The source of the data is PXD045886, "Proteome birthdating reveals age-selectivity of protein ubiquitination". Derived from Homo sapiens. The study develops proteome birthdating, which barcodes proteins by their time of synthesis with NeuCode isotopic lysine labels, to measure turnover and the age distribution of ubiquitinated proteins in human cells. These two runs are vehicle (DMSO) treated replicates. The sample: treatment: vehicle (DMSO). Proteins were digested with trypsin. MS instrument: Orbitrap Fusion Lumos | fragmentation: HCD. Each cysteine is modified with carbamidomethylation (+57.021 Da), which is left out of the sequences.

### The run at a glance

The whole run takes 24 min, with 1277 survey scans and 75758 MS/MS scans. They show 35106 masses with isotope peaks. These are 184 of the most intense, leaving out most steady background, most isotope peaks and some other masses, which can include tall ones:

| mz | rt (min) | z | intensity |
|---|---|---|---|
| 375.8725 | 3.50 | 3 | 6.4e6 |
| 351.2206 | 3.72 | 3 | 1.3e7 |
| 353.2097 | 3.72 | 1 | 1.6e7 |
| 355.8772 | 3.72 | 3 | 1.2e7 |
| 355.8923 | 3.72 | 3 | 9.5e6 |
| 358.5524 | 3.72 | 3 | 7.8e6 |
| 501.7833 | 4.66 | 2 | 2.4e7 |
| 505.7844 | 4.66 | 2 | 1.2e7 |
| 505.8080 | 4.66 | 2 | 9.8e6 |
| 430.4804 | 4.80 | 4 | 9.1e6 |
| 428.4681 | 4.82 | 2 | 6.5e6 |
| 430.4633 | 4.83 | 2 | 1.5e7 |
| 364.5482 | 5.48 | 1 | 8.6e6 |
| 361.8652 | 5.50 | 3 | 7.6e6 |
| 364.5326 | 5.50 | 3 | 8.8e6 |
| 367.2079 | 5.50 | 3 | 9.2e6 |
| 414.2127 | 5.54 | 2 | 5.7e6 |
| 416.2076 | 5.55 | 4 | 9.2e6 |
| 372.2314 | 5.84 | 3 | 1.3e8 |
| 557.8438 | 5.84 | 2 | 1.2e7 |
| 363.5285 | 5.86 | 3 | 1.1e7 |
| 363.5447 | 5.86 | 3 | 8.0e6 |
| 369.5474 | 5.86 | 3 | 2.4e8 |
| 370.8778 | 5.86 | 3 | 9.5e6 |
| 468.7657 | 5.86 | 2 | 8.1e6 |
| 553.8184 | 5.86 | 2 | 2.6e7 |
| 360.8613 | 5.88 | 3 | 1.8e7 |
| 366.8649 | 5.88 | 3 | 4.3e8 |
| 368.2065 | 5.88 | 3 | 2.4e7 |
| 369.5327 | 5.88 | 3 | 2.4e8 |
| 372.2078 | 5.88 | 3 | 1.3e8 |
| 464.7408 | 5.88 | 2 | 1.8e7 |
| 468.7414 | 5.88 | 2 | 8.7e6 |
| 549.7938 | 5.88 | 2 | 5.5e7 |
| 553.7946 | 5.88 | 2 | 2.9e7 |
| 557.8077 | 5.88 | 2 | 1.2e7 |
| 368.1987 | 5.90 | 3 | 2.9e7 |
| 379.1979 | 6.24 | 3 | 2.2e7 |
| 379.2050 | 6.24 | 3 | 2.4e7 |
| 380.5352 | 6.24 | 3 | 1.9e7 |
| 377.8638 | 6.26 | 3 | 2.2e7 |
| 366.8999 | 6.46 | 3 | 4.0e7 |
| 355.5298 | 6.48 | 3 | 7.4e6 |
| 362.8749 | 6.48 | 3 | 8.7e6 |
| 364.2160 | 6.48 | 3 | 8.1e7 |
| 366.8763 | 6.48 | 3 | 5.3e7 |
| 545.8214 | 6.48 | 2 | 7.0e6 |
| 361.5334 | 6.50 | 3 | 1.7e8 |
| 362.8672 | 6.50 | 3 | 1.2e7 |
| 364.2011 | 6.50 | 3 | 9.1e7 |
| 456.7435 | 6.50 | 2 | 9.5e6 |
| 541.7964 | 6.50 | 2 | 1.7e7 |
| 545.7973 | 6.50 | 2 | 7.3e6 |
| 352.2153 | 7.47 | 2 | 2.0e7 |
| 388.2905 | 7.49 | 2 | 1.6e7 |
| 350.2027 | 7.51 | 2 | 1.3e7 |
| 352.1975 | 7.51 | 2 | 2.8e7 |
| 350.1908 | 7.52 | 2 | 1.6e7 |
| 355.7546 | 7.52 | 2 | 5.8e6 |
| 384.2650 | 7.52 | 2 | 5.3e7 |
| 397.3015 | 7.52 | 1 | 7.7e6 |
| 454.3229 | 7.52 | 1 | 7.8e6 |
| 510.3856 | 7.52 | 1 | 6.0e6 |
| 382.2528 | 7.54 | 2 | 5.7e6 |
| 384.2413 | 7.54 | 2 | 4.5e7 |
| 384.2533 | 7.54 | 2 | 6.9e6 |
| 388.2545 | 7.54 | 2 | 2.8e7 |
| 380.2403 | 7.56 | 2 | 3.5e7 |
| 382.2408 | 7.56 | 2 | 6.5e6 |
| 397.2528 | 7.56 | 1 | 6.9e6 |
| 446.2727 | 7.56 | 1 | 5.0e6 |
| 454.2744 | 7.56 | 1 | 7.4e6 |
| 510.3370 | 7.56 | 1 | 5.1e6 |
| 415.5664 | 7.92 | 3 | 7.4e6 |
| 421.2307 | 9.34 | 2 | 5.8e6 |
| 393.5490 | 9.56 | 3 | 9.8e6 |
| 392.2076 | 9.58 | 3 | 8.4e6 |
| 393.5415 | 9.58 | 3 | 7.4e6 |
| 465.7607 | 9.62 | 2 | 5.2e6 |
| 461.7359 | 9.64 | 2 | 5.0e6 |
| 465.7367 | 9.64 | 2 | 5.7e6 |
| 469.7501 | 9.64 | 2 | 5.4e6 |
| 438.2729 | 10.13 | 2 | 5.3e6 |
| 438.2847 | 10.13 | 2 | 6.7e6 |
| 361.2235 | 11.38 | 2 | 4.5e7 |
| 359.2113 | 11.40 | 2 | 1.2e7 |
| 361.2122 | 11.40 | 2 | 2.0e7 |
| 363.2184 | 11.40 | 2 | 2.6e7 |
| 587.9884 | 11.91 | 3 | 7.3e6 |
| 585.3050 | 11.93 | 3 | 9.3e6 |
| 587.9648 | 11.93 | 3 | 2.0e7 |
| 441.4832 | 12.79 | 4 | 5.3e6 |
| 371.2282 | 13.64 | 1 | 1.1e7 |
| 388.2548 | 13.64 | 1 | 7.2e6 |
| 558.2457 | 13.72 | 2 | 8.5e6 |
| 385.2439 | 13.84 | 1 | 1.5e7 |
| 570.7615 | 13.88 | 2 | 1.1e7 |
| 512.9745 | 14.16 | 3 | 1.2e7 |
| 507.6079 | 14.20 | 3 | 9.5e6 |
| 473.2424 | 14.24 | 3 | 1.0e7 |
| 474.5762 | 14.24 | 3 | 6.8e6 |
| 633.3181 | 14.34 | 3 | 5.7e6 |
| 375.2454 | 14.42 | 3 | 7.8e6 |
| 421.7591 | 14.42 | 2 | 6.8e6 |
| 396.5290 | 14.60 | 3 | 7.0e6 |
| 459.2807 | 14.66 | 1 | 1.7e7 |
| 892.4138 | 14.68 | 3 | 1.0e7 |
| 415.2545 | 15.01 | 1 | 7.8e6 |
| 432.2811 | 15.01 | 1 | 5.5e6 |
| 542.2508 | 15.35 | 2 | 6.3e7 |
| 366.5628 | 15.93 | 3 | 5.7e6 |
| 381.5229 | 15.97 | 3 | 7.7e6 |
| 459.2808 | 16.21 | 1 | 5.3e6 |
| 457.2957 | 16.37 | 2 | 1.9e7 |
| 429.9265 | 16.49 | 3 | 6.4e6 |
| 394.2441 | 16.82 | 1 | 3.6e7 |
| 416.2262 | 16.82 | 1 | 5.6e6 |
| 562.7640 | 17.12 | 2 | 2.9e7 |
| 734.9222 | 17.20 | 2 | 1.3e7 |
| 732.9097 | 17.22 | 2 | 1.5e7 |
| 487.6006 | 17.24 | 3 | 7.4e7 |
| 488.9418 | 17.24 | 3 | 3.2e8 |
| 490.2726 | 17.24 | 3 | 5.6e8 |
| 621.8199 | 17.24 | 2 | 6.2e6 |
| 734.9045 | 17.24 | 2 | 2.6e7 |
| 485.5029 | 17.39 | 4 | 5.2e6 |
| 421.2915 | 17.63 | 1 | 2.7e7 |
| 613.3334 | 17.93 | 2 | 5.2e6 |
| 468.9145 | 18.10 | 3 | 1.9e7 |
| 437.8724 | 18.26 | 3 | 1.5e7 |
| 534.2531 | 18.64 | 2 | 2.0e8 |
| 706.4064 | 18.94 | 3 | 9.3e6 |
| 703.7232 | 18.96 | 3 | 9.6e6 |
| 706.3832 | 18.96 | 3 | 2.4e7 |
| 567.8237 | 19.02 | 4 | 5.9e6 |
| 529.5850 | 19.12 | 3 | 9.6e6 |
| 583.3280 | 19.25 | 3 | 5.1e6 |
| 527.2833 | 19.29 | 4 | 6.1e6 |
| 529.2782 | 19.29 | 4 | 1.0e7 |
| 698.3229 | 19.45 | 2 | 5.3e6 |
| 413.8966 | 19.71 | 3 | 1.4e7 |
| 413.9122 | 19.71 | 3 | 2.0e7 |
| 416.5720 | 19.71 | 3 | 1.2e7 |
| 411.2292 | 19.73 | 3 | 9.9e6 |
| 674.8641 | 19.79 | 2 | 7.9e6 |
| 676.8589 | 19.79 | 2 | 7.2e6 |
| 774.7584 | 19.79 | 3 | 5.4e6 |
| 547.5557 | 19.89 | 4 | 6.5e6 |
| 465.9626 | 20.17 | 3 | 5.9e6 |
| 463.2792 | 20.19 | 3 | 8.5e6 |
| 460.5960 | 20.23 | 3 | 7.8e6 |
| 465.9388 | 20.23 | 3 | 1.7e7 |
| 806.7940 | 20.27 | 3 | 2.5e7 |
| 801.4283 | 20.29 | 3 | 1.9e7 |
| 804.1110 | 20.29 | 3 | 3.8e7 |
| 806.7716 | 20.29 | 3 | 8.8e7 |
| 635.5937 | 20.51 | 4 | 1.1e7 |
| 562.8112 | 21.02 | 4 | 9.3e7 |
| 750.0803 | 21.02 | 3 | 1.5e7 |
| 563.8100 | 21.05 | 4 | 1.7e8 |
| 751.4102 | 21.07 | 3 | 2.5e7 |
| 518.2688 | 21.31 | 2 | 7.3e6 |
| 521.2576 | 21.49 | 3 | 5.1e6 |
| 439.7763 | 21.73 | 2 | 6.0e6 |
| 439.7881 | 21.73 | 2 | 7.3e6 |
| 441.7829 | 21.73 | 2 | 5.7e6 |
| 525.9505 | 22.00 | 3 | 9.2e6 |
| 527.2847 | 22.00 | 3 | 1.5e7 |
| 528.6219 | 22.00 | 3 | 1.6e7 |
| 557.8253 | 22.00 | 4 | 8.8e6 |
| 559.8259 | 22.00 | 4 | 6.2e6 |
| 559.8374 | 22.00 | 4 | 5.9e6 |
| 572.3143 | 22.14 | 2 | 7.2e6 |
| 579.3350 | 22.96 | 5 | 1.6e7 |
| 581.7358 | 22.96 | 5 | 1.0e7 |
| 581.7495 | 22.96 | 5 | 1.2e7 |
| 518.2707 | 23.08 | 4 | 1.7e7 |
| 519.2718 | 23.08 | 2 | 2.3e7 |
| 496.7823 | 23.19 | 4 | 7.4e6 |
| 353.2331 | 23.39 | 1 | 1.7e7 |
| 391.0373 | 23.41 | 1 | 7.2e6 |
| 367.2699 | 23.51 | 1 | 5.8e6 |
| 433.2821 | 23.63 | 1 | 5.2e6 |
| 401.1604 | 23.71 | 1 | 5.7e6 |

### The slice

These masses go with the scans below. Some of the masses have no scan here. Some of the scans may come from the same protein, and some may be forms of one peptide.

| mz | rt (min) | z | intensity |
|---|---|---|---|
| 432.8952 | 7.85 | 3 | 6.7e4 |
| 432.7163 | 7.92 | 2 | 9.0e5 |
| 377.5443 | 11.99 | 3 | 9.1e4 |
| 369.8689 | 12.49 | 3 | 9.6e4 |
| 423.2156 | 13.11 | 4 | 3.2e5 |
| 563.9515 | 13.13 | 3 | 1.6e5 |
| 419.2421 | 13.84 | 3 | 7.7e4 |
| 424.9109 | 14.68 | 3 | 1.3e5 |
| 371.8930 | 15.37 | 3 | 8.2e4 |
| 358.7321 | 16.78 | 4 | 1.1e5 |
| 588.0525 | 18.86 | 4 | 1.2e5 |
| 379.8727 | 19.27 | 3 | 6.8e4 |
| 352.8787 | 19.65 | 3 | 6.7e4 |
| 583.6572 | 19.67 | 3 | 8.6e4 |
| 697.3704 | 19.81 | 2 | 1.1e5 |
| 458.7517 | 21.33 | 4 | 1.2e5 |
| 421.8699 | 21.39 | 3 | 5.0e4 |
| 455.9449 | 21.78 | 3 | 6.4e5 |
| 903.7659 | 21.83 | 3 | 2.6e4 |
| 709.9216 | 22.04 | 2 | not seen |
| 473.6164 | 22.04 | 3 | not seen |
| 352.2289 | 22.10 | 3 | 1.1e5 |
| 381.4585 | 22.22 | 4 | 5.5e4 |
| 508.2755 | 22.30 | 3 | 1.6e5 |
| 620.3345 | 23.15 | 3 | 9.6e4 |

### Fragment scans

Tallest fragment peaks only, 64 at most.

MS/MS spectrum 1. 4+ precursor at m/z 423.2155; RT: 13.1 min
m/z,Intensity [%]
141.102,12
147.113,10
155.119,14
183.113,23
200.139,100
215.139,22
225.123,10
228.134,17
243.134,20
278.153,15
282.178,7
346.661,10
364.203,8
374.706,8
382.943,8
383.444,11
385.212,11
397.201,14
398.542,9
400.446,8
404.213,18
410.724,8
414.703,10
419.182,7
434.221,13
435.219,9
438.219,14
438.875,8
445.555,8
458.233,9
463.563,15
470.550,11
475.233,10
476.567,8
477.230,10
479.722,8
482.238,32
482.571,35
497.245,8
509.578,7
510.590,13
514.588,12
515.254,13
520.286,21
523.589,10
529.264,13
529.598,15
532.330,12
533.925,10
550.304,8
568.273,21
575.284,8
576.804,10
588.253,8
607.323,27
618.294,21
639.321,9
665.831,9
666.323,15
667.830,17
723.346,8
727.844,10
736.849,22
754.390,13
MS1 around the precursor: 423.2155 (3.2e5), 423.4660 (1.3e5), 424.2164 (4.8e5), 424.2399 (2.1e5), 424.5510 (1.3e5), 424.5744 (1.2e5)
Sequence: NIQVSHQEFSK(gg)MK (confidence 99%)
Assignments: 147.113: y1, 200.139: a2, 228.134: b2, 278.153: y2, 404.213: b7++, 445.555: y10+++, 497.245: y7-H2O++, 520.286: y3, 607.323: y4, 618.294: y9++, 667.830: y10++, 723.346: y11-NH3++, 754.390: y5

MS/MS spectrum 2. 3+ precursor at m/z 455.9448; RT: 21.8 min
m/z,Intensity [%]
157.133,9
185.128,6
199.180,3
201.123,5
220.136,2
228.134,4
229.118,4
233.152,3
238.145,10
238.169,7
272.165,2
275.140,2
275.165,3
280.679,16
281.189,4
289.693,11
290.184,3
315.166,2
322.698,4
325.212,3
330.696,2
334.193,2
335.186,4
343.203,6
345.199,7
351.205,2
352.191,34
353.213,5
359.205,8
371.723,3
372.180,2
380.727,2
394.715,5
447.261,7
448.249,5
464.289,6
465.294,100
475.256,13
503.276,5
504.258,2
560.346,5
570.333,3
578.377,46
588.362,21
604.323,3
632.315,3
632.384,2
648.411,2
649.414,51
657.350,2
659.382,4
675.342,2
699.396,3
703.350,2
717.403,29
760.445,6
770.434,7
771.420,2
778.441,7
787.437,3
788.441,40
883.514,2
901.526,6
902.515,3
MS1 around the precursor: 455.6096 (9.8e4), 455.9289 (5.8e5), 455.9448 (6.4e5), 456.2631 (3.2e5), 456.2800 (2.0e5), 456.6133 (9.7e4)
Sequence: no reliable match

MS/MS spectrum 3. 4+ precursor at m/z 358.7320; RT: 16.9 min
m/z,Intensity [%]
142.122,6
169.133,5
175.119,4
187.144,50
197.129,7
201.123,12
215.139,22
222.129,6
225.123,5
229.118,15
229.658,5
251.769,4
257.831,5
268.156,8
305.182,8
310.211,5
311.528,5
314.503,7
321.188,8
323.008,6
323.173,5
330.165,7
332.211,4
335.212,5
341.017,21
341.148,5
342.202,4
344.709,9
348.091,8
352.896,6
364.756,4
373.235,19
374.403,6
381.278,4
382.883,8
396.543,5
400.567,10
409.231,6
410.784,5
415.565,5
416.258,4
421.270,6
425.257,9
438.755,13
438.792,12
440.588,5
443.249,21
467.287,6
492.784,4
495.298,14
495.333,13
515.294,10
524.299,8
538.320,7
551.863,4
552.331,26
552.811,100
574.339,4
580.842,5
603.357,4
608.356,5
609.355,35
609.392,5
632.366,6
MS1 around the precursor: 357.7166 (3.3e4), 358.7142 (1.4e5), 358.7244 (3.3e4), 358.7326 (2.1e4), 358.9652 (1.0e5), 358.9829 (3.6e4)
Sequence: none found

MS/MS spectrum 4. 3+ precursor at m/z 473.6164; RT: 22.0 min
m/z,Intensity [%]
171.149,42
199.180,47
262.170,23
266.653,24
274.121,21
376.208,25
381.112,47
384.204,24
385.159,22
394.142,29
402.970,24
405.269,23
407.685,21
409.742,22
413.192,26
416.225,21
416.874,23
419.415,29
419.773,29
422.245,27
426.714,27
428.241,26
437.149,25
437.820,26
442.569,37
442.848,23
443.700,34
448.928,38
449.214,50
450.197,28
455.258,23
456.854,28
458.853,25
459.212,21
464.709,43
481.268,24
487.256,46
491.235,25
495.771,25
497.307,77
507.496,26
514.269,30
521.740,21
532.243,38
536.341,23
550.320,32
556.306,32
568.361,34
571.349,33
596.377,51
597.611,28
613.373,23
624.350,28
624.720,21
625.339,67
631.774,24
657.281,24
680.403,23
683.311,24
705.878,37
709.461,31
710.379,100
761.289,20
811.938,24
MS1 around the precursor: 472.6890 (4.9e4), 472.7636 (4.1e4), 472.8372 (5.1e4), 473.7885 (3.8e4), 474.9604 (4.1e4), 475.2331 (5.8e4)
Sequence: no confident match

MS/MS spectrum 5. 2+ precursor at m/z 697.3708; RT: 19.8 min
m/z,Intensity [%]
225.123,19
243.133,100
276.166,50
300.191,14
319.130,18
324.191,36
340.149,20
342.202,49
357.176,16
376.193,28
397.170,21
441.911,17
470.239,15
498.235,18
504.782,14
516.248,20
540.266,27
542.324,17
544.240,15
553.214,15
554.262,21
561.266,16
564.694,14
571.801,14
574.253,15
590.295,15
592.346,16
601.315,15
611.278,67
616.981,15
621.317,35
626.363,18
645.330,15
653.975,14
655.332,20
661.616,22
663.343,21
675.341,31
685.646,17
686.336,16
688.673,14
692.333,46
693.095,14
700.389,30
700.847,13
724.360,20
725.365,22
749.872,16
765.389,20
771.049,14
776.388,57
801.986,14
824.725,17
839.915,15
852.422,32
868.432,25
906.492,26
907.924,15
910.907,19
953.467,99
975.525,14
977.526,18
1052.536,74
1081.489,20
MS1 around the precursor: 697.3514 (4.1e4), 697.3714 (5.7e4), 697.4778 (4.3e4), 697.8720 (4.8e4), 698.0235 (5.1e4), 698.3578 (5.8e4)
Sequence: ELVVTQLGYDTR (confidence 99%)
Assignments: 225.123: b2-H2O, 243.133: b2, 276.166: y2, 300.191: int(VVT), 324.191: b3-H2O, 342.202: b3, 542.324: b5, 554.262: y4, 611.278: y5, 724.360: y6, 852.422: y7, 953.467: y8, 1052.536: y9

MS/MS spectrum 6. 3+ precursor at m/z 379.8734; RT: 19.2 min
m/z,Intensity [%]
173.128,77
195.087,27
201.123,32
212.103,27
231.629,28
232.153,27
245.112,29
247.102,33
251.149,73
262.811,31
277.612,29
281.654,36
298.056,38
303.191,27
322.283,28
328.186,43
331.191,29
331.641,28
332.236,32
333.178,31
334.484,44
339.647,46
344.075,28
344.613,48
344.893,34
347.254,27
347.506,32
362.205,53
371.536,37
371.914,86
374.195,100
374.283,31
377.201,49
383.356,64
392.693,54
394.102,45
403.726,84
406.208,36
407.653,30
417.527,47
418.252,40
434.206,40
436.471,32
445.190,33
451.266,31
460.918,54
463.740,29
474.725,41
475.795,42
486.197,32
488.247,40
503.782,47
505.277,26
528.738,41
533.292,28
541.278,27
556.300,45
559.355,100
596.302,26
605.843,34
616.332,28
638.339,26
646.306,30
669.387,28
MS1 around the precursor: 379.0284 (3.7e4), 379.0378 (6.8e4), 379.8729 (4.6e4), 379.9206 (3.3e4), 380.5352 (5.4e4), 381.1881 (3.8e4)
Sequence: MSIHLIHMR (confidence 60%)
Assignments: 374.195: precursor-NH3+++, 403.726: y6++, 503.782: y8++, 556.300: y4, 669.387: y5

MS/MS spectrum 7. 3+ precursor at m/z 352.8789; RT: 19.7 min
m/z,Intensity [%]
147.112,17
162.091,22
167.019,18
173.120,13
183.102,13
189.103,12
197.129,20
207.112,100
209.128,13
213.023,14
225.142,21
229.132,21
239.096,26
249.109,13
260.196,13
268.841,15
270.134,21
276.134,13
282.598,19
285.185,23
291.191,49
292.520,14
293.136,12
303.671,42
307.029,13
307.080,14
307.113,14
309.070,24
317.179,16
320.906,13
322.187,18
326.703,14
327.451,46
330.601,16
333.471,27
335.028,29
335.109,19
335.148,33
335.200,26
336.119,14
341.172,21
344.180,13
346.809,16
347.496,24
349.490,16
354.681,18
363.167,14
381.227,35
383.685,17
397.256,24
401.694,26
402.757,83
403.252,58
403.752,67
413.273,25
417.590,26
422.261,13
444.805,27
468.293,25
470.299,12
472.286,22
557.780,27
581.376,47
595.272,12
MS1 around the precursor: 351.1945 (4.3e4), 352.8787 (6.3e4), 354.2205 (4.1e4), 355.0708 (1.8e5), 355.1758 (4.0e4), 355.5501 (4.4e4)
Sequence: SFQIIAHLK (confidence 99%)
Assignments: 147.112: y1, 207.112: a2, 260.196: y2, 291.191: y5++, 322.187: int(IAH), 363.167: b3, 397.256: y3, 403.252: y7-NH3++, 468.293: y4, 581.376: y5

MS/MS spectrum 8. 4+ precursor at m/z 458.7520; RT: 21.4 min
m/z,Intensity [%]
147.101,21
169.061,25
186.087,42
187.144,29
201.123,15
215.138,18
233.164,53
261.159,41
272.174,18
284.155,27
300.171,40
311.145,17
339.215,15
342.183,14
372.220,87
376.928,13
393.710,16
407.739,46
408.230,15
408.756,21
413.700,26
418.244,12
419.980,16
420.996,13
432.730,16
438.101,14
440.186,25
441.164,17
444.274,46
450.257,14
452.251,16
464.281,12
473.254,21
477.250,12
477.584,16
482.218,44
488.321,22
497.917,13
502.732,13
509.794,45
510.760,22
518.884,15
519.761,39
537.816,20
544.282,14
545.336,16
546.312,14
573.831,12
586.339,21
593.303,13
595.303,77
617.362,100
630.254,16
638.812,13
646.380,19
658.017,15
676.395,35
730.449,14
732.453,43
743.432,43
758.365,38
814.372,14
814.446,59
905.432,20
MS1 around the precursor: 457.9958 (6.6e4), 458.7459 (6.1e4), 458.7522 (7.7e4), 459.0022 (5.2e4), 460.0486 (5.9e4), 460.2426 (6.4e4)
Sequence: IHACLYFIAPTGHSLK(+4) (confidence 99%)
Assignments: 372.220: y7++, 407.739: y8++, 464.281: y9++, 482.218: b4, 537.816: y10++, 545.336: y5, 593.303: int(PTGHSL), 595.303: b5, 646.380: y6, 743.432: y7, 758.365: b6, 905.432: b7

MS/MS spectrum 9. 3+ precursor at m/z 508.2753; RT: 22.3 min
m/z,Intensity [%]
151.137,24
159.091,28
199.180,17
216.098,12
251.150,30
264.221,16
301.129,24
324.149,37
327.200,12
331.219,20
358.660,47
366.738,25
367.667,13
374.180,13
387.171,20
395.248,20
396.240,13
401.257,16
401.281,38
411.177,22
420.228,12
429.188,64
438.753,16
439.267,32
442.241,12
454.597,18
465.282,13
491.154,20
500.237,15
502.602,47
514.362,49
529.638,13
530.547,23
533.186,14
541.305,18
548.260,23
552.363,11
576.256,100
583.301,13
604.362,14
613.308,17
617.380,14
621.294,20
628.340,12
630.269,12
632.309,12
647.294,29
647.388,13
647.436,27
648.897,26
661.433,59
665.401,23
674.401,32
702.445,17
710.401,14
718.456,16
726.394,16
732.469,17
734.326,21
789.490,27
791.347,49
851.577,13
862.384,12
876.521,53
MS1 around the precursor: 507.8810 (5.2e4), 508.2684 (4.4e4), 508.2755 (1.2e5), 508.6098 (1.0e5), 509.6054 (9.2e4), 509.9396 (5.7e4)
Sequence: HYQFASGAFLHIK(+4) (confidence 99%)
Assignments: 151.137: y1, 216.098: int(ASG), 251.150: int(LH), 264.221: y2, 301.129: b2, 324.149: b5++, 331.219: y5++, 358.660: b6-H2O++, 366.738: y6++, 367.667: b6++, 387.171: b7-H2O++, 395.248: y7++, 401.281: y3, 411.177: b3-H2O, 429.188: b3, 465.282: y9-H2O++, 502.602: precursor-NH3+++, 514.362: y4, 548.260: a4, 576.256: b4, 621.294: b11-H2O++, 630.269: b5-NH3, 647.294: b5, 661.433: y5, 732.469: y6, 734.326: b6, 789.490: y7, 791.347: b7, 862.384: b8, 876.521: y8

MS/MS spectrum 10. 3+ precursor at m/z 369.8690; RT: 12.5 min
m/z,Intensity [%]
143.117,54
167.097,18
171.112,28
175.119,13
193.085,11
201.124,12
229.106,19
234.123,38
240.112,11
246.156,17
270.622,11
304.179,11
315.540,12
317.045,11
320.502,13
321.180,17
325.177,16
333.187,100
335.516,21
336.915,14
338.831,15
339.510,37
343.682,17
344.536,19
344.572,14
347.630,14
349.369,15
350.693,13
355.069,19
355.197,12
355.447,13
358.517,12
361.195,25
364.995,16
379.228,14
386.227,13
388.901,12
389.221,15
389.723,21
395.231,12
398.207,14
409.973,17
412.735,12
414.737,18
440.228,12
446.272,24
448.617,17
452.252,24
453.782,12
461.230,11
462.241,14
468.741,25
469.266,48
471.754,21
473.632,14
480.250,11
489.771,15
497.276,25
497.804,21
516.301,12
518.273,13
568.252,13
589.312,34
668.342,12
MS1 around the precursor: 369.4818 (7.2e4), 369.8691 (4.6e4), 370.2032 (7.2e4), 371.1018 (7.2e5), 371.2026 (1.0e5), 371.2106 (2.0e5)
Sequence: NFGTK(gg)ISAR (confidence 99%)
Assignments: 167.097: y3++, 175.119: y1, 234.123: a2, 246.156: y2, 333.187: y3, 386.227: y6-H2O++, 395.231: y6++, 414.737: y7-H2O++, 446.272: y4, 497.276: y8++

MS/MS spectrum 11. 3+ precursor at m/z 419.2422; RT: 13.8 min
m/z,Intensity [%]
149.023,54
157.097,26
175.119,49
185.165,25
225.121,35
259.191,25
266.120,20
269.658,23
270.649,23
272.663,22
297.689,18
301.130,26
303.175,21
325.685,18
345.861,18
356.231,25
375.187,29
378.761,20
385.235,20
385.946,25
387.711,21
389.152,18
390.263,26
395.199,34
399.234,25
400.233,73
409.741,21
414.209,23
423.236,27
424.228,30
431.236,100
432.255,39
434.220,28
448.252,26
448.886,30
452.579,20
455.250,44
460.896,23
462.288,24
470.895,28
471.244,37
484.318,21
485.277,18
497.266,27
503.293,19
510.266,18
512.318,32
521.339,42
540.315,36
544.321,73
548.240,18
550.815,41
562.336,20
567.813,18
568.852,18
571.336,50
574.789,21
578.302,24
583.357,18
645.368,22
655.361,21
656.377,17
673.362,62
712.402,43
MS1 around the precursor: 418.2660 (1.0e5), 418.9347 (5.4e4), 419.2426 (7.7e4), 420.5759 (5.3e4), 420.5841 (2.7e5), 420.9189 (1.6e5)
Sequence: GVK(gg)LAELQQR (confidence 99%)
Assignments: 157.097: b2, 175.119: y1, 272.663: y4++, 303.175: y2, 399.234: b3, 400.233: y9+++, 414.209: y3-NH3, 431.236: y3, 512.318: b4, 544.321: y4, 583.357: b5, 673.362: y5, 712.402: b6

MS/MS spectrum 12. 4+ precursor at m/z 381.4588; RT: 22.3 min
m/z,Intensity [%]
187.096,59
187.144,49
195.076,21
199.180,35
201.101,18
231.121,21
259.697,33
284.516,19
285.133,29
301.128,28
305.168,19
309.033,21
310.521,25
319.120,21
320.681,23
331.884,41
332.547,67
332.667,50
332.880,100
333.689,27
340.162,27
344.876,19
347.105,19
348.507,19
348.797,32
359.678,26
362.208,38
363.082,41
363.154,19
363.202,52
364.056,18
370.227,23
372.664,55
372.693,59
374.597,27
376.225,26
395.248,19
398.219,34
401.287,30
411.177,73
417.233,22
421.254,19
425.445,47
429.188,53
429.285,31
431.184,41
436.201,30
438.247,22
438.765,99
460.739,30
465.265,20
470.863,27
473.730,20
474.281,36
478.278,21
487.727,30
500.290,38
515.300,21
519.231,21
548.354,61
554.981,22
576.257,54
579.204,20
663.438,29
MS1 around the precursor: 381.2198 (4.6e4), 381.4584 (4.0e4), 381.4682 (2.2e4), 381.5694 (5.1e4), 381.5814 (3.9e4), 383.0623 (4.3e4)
Same neutral mass as scan 9, in a different charge state and at about the same time. Shared peaks include that scan's b2, b3, b4 and y7++.
Sequence: HYQFASGAFLHIK(+4) (confidence 99%)
Assignments: 301.128: b2, 395.248: y7++, 411.177: b3-H2O, 429.188: b3, 438.765: y8++, 474.281: y9++, 576.257: b4

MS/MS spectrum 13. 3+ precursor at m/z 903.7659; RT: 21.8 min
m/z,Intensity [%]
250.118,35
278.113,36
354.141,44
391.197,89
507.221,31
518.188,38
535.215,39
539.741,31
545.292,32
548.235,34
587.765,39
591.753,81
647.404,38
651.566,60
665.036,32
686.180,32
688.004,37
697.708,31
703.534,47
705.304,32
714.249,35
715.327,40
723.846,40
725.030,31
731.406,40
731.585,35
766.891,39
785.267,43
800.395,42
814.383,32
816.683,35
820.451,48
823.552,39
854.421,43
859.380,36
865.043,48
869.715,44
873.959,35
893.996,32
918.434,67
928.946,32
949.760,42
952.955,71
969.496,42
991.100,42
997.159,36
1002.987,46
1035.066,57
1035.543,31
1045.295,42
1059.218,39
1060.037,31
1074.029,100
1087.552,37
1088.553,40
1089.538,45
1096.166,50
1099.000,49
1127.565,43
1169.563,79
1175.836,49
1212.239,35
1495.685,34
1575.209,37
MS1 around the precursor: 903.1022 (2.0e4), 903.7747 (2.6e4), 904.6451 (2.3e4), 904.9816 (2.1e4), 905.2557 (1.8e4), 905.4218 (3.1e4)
Sequence: EGGQYGLVAACAAGGQGHAMIVEAYPK(+4) (confidence 45%); alternatively GFPAECISGNM(ox)NQNQRLDAMAKLK (confidence 15%)
The evidence is split between these peptides.
Assignments (first sequence): 354.141: b4-H2O, 507.221: a5, 518.188: b5-NH3, 535.215: b5, 766.891: y15++, 1002.987: y20++, 1169.563: y23++

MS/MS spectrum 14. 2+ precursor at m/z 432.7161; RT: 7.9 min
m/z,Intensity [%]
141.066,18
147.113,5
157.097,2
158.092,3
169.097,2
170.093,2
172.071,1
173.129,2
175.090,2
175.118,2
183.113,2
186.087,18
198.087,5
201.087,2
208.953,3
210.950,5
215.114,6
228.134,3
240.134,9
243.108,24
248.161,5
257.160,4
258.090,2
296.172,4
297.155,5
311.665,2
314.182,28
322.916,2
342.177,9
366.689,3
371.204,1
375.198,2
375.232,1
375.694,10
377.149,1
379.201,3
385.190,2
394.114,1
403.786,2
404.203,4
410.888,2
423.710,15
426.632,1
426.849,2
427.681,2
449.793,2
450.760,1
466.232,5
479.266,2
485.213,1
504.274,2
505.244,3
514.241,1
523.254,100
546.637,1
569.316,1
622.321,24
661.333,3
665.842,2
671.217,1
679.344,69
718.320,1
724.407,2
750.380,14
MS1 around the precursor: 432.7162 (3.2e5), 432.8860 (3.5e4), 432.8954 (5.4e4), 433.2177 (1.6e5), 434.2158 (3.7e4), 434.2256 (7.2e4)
Sequence: GGAGVGSMTK (confidence 99%)
Assignments: 147.113: y1, 157.097: int(GV), 158.092: a3, 186.087: b3, 215.114: a4, 228.134: int(AGV), 243.108: b4, 248.161: y2, 311.665: y6++, 314.182: a5, 342.177: b5, 366.689: y8-H2O++, 375.694: y8++, 377.149: int(GSMT), 379.201: y3, 404.203: y9++, 423.710: precursor-H2O++, 466.232: y4, 505.244: y5-H2O, 523.254: y5, 622.321: y6, 661.333: y7-H2O, 679.344: y7, 718.320: b9, 750.380: y8

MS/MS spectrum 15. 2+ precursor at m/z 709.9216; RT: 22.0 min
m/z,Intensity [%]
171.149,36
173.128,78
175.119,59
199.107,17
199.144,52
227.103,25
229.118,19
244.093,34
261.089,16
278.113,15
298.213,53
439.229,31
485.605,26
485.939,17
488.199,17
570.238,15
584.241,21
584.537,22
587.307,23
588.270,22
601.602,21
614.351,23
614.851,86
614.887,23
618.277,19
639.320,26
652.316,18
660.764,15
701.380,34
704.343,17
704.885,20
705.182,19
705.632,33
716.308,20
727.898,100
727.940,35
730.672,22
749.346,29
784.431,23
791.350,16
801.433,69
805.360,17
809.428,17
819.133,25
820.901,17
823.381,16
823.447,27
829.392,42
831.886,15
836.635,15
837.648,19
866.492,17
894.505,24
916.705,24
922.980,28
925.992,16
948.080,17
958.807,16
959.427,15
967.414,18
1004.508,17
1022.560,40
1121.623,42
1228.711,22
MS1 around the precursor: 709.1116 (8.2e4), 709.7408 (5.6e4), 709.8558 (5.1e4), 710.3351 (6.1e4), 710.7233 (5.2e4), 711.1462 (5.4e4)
Sequence: VVVVQAISALCQK(+4) (confidence 60%)
Assignments: 171.149: a2, 199.144: b2, 298.213: b3, 439.229: y3, 894.505: y8, 1022.560: y9, 1121.623: y10

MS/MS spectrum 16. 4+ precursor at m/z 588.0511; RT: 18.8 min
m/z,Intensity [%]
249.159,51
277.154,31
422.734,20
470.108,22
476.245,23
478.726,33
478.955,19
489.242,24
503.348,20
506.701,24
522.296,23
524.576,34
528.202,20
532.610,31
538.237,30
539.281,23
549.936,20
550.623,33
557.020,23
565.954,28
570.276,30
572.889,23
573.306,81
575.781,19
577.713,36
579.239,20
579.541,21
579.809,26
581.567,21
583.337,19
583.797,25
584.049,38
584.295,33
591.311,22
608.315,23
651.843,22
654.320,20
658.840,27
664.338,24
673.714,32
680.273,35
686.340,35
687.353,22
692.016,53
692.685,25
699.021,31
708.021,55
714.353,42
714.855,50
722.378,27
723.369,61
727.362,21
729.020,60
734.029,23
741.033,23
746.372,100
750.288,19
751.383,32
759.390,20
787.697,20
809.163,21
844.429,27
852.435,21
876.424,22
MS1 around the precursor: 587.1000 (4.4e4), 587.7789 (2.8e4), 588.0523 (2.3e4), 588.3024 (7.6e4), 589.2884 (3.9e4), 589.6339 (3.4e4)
Sequence: LYKEELEQTYHAK(gg)LENAR (confidence 85%); alternatively LYK(gg)EELEQTYHAKLENAR (confidence 5%)
The doubt is over which residue is modified.
Assignments (first sequence): 249.159: a2, 277.154: b2, 422.734: y6++, 489.242: y4, 583.797: precursor-NH3++++, 584.049: precursor-NH3++++ isotope, 584.295: precursor-NH3++++ 2nd isotope, 608.315: y9++, 658.840: y10++, 714.353: y11-NH3++, 714.855: y11-NH3++ isotope, 759.390: b6-NH3

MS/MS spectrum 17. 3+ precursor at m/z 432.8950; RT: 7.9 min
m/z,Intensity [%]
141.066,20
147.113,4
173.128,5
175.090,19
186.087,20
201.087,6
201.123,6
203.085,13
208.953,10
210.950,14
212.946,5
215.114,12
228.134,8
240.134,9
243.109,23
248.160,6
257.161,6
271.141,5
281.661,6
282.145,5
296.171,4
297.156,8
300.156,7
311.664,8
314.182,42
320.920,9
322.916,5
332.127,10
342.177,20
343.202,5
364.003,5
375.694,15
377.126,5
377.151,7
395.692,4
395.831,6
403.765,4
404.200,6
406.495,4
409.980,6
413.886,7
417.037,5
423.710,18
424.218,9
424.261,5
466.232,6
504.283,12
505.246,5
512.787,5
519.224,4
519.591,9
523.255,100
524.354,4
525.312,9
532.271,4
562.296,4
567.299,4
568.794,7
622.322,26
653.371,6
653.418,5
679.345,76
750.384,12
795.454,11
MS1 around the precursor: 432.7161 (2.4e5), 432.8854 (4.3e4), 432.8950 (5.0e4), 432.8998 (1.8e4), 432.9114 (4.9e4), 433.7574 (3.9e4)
Against scan 14, the neutral mass is about 432.25 Da heavier. Recurring here: that scan's y4, y5, y6, y6++, y7, y8, y8++ and y9++.
Sequence: YLRGGAGVGSMTK (confidence 99%)
Assignments: 147.113: y1, 186.087: int(GGA), 228.134: int(AGV), 243.109: int(GGAG), 248.160: y2, 311.664: y6++, 375.694: y8++, 377.151: int(GSMT), 395.692: y9-NH3++, 404.200: y9++, 423.710: y10-H2O++, 466.232: y4, 505.246: y5-H2O, 523.255: y5, 622.322: y6, 679.345: y7, 750.384: y8

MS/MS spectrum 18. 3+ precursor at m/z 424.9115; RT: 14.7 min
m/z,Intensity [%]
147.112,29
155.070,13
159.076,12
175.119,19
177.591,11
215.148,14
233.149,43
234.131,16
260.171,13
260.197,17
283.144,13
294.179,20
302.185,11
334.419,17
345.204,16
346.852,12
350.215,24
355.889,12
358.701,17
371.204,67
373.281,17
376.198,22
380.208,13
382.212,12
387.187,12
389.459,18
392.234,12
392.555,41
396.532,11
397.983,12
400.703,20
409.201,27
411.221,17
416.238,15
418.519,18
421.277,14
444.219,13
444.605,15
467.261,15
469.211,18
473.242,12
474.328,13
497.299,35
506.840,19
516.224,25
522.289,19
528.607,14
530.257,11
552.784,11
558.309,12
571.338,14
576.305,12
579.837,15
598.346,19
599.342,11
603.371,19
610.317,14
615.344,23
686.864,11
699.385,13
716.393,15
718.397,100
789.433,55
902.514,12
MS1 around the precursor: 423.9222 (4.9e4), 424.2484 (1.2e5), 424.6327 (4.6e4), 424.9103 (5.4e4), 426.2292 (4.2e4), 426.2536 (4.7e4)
Sequence: K(gg)QLADETLLK (confidence 99%)
Assignments: 147.112: y1, 177.591: b2-NH3++, 215.148: a1, 234.131: b3-NH3++, 260.197: y2, 302.185: y5++, 371.204: b2, 373.281: y3, 467.261: b3-NH3, 474.328: y4, 603.371: y5, 718.397: y6, 789.433: y7, 902.514: y8

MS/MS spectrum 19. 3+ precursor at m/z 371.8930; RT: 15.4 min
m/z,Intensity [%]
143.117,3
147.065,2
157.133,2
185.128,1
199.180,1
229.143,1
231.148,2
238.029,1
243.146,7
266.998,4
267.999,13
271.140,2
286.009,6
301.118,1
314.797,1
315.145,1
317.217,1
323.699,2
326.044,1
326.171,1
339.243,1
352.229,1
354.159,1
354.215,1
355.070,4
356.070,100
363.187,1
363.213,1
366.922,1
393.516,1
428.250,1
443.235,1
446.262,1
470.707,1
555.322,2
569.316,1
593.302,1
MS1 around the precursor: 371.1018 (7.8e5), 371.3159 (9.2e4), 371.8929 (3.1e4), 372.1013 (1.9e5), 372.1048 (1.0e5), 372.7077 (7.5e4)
Sequence: AK(gg)LQIELGK (confidence 90%)
Assignments: 317.217: y3, 428.250: y4-H2O, 446.262: y4, 555.322: b4

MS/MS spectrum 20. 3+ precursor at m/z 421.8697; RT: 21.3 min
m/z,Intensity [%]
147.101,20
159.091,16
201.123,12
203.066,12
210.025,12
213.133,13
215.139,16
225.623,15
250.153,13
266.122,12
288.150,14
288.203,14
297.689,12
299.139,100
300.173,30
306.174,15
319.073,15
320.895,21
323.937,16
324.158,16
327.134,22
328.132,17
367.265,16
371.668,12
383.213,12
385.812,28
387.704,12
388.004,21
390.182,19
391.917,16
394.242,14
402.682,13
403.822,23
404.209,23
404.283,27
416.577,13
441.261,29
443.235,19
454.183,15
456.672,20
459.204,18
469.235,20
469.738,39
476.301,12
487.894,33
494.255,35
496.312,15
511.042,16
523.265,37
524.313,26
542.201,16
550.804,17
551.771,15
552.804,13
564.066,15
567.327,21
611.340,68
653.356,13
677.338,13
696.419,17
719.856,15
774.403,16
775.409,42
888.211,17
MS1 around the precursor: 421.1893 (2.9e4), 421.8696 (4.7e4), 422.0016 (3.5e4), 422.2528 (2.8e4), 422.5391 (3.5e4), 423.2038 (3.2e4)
Sequence: YYYYWHLR (confidence 99%)
Assignments: 159.091: imm. W, 213.133: y3++, 288.203: y2, 299.139: a2, 306.174: y4++, 327.134: b2, 387.704: y5++, 469.235: y6++, 611.340: y4, 774.403: y5

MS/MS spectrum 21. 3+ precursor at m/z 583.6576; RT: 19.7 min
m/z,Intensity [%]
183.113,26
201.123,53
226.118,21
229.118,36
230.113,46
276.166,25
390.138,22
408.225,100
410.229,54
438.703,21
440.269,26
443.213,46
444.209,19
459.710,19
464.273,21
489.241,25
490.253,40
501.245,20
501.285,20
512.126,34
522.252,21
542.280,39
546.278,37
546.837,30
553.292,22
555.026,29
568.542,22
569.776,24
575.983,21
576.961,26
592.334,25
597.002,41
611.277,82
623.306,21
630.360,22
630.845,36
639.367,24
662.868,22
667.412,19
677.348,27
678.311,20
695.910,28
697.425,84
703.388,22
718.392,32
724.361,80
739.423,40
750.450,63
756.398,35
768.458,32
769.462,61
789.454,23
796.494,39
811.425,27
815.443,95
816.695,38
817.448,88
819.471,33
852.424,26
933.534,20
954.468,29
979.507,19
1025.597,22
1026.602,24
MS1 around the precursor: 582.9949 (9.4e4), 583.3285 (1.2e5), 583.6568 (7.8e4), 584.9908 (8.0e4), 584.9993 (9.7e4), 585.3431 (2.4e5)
Compared with scan 5, this peptide measures about 355.22 Da heavier. Shared peaks include scan 5's y2, y5, y6 and y7. Moved by the same mass: that scan's b3 to 697.425 (b5 here).
Sequence: IK(gg)ELVVTQLGYDTR (confidence 90%)
Assignments: 276.166: y2, 440.269: b7-H2O++, 611.277: y5, 697.425: b5, 724.361: y6, 796.494: b6, 852.424: y7, 1025.597: b8, 1026.602: b8 isotope

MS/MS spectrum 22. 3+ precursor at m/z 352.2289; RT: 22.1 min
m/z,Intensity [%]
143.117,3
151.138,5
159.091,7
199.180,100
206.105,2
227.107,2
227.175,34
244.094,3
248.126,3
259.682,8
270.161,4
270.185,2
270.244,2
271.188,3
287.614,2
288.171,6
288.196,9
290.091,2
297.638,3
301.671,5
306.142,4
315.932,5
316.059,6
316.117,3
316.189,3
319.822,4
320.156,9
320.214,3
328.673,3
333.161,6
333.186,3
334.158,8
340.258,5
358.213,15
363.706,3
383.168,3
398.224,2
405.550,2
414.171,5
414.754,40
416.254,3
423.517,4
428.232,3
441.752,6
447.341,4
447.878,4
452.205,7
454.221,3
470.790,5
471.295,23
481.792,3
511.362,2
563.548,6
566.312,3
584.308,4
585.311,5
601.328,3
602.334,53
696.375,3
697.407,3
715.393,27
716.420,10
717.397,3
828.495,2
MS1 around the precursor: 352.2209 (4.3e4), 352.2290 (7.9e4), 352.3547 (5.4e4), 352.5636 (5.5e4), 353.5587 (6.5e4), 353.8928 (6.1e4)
Sequence: LLLIWQHK(+4) (confidence 99%)
Assignments: 151.138: y1, 159.091: imm. W, 199.180: a2, 227.175: b2, 270.185: y2-H2O, 288.196: y2, 301.671: y4++, 340.258: b3, 358.213: y5++, 414.754: y6++, 416.254: y3, 452.205: int(WQH), 471.295: y7++, 585.311: y4-NH3, 602.334: y4, 828.495: y6

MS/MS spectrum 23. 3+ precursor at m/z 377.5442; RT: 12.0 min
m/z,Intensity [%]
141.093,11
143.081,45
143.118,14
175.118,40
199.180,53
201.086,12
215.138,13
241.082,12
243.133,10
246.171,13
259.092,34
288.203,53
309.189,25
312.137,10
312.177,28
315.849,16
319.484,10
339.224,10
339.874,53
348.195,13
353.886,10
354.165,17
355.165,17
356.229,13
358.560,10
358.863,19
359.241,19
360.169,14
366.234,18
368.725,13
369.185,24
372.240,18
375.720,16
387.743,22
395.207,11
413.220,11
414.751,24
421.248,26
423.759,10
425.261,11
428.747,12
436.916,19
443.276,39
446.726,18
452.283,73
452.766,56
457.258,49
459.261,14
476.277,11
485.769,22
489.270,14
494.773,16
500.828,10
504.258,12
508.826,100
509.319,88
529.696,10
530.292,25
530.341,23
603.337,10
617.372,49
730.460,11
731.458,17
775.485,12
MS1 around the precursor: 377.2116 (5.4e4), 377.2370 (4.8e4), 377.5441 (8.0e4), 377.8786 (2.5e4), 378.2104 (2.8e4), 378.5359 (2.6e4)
Sequence: AAEELSK(gg)LR (confidence 99%)
Assignments: 143.081: b2, 175.118: y1, 288.203: y2, 309.189: y4++, 421.248: y6-H2O++, 485.769: y7-H2O++, 494.773: y7++, 530.292: y8++, 530.341: y3, 617.372: y4, 730.460: y5

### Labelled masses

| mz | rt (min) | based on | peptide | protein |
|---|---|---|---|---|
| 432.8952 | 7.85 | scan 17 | YLRGGAGVGSMTK | RPS19 |
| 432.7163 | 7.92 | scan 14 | GGAGVGSMTK | RPS19 |
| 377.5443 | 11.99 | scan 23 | AAEELSK(gg)LR | PDCD6IP |
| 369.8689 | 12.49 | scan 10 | NFGTK(gg)ISAR | PFKP |
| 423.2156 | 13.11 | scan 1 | NIQVSHQEFSK(gg)MK | PDCD6IP |
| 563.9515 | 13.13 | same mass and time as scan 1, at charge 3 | NIQVSHQEFSK(gg)MK | PDCD6IP |
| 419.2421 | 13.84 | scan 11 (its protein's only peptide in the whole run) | GVK(gg)LAELQQR | VAMP5 (rests on one peptide) |
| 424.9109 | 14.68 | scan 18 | K(gg)QLADETLLK | LMNB1 |
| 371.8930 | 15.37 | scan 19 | AK(gg)LQIELGK | LMNB1 |
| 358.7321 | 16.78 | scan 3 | unlabelled | - |
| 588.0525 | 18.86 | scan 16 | LYKEELEQTYHAK(gg)LENAR (site uncertain) | LMNB1 |
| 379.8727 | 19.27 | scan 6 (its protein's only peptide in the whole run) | MSIHLIHMR (uncertain) | HIGD1A (or a close relative), if the peptide is right (rests on one peptide) |
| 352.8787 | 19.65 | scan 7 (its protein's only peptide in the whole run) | SFQIIAHLK | IKBIP (rests on one peptide) |
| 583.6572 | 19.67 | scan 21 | IK(gg)ELVVTQLGYDTR | PFKP |
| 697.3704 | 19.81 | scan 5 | ELVVTQLGYDTR | PFKP |
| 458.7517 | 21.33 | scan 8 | IHACLYFIAPTGHSLK(+4) | SEPTIN11 |
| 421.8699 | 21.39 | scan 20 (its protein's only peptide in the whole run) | YYYYWHLR | FRMD6 (rests on one peptide) |
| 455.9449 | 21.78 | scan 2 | unlabelled | - |
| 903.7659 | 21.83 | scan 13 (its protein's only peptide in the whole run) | EGGQYGLVAACAAGGQGHAMIVEAYPK(+4) (only a guess) | HADHB, if the peptide is right (rests on one peptide) |
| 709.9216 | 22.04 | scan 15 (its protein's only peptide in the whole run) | VVVVQAISALCQK(+4) (uncertain) | COPG2 (or a close relative), if the peptide is right (rests on one peptide) |
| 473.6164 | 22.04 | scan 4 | unlabelled | - |
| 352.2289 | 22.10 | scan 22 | LLLIWQHK(+4) | UBR4 |
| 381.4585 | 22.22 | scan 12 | HYQFASGAFLHIK(+4) | PDCD6IP |
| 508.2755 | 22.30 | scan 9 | HYQFASGAFLHIK(+4) | PDCD6IP |
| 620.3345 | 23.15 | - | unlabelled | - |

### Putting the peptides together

- Scans 1, 9, 12 and 23: 3 peptides of Programmed cell death 6-interacting protein (PDCD6IP, Q8WUM4). These scans cover residues 42-50, 152-164 and 628-640 of its 868 residues.
- Scans 5, 10 and 21: 3 peptides of ATP-dependent 6-phosphofructokinase, platelet type (PFKP, Q01813). These scans cover residues 288-301 and 684-692 of its 784 residues.
- Scans 14 and 17: 2 peptides of Small ribosomal subunit protein eS19 (RPS19, P39019). These scans cover residues 65-77 of its 145 residues.
- Scans 16, 18 and 19: 3 peptides of Lamin-B1 (LMNB1, P20700). These scans cover residues 101-109, 182-191 and 259-276 of its 586 residues.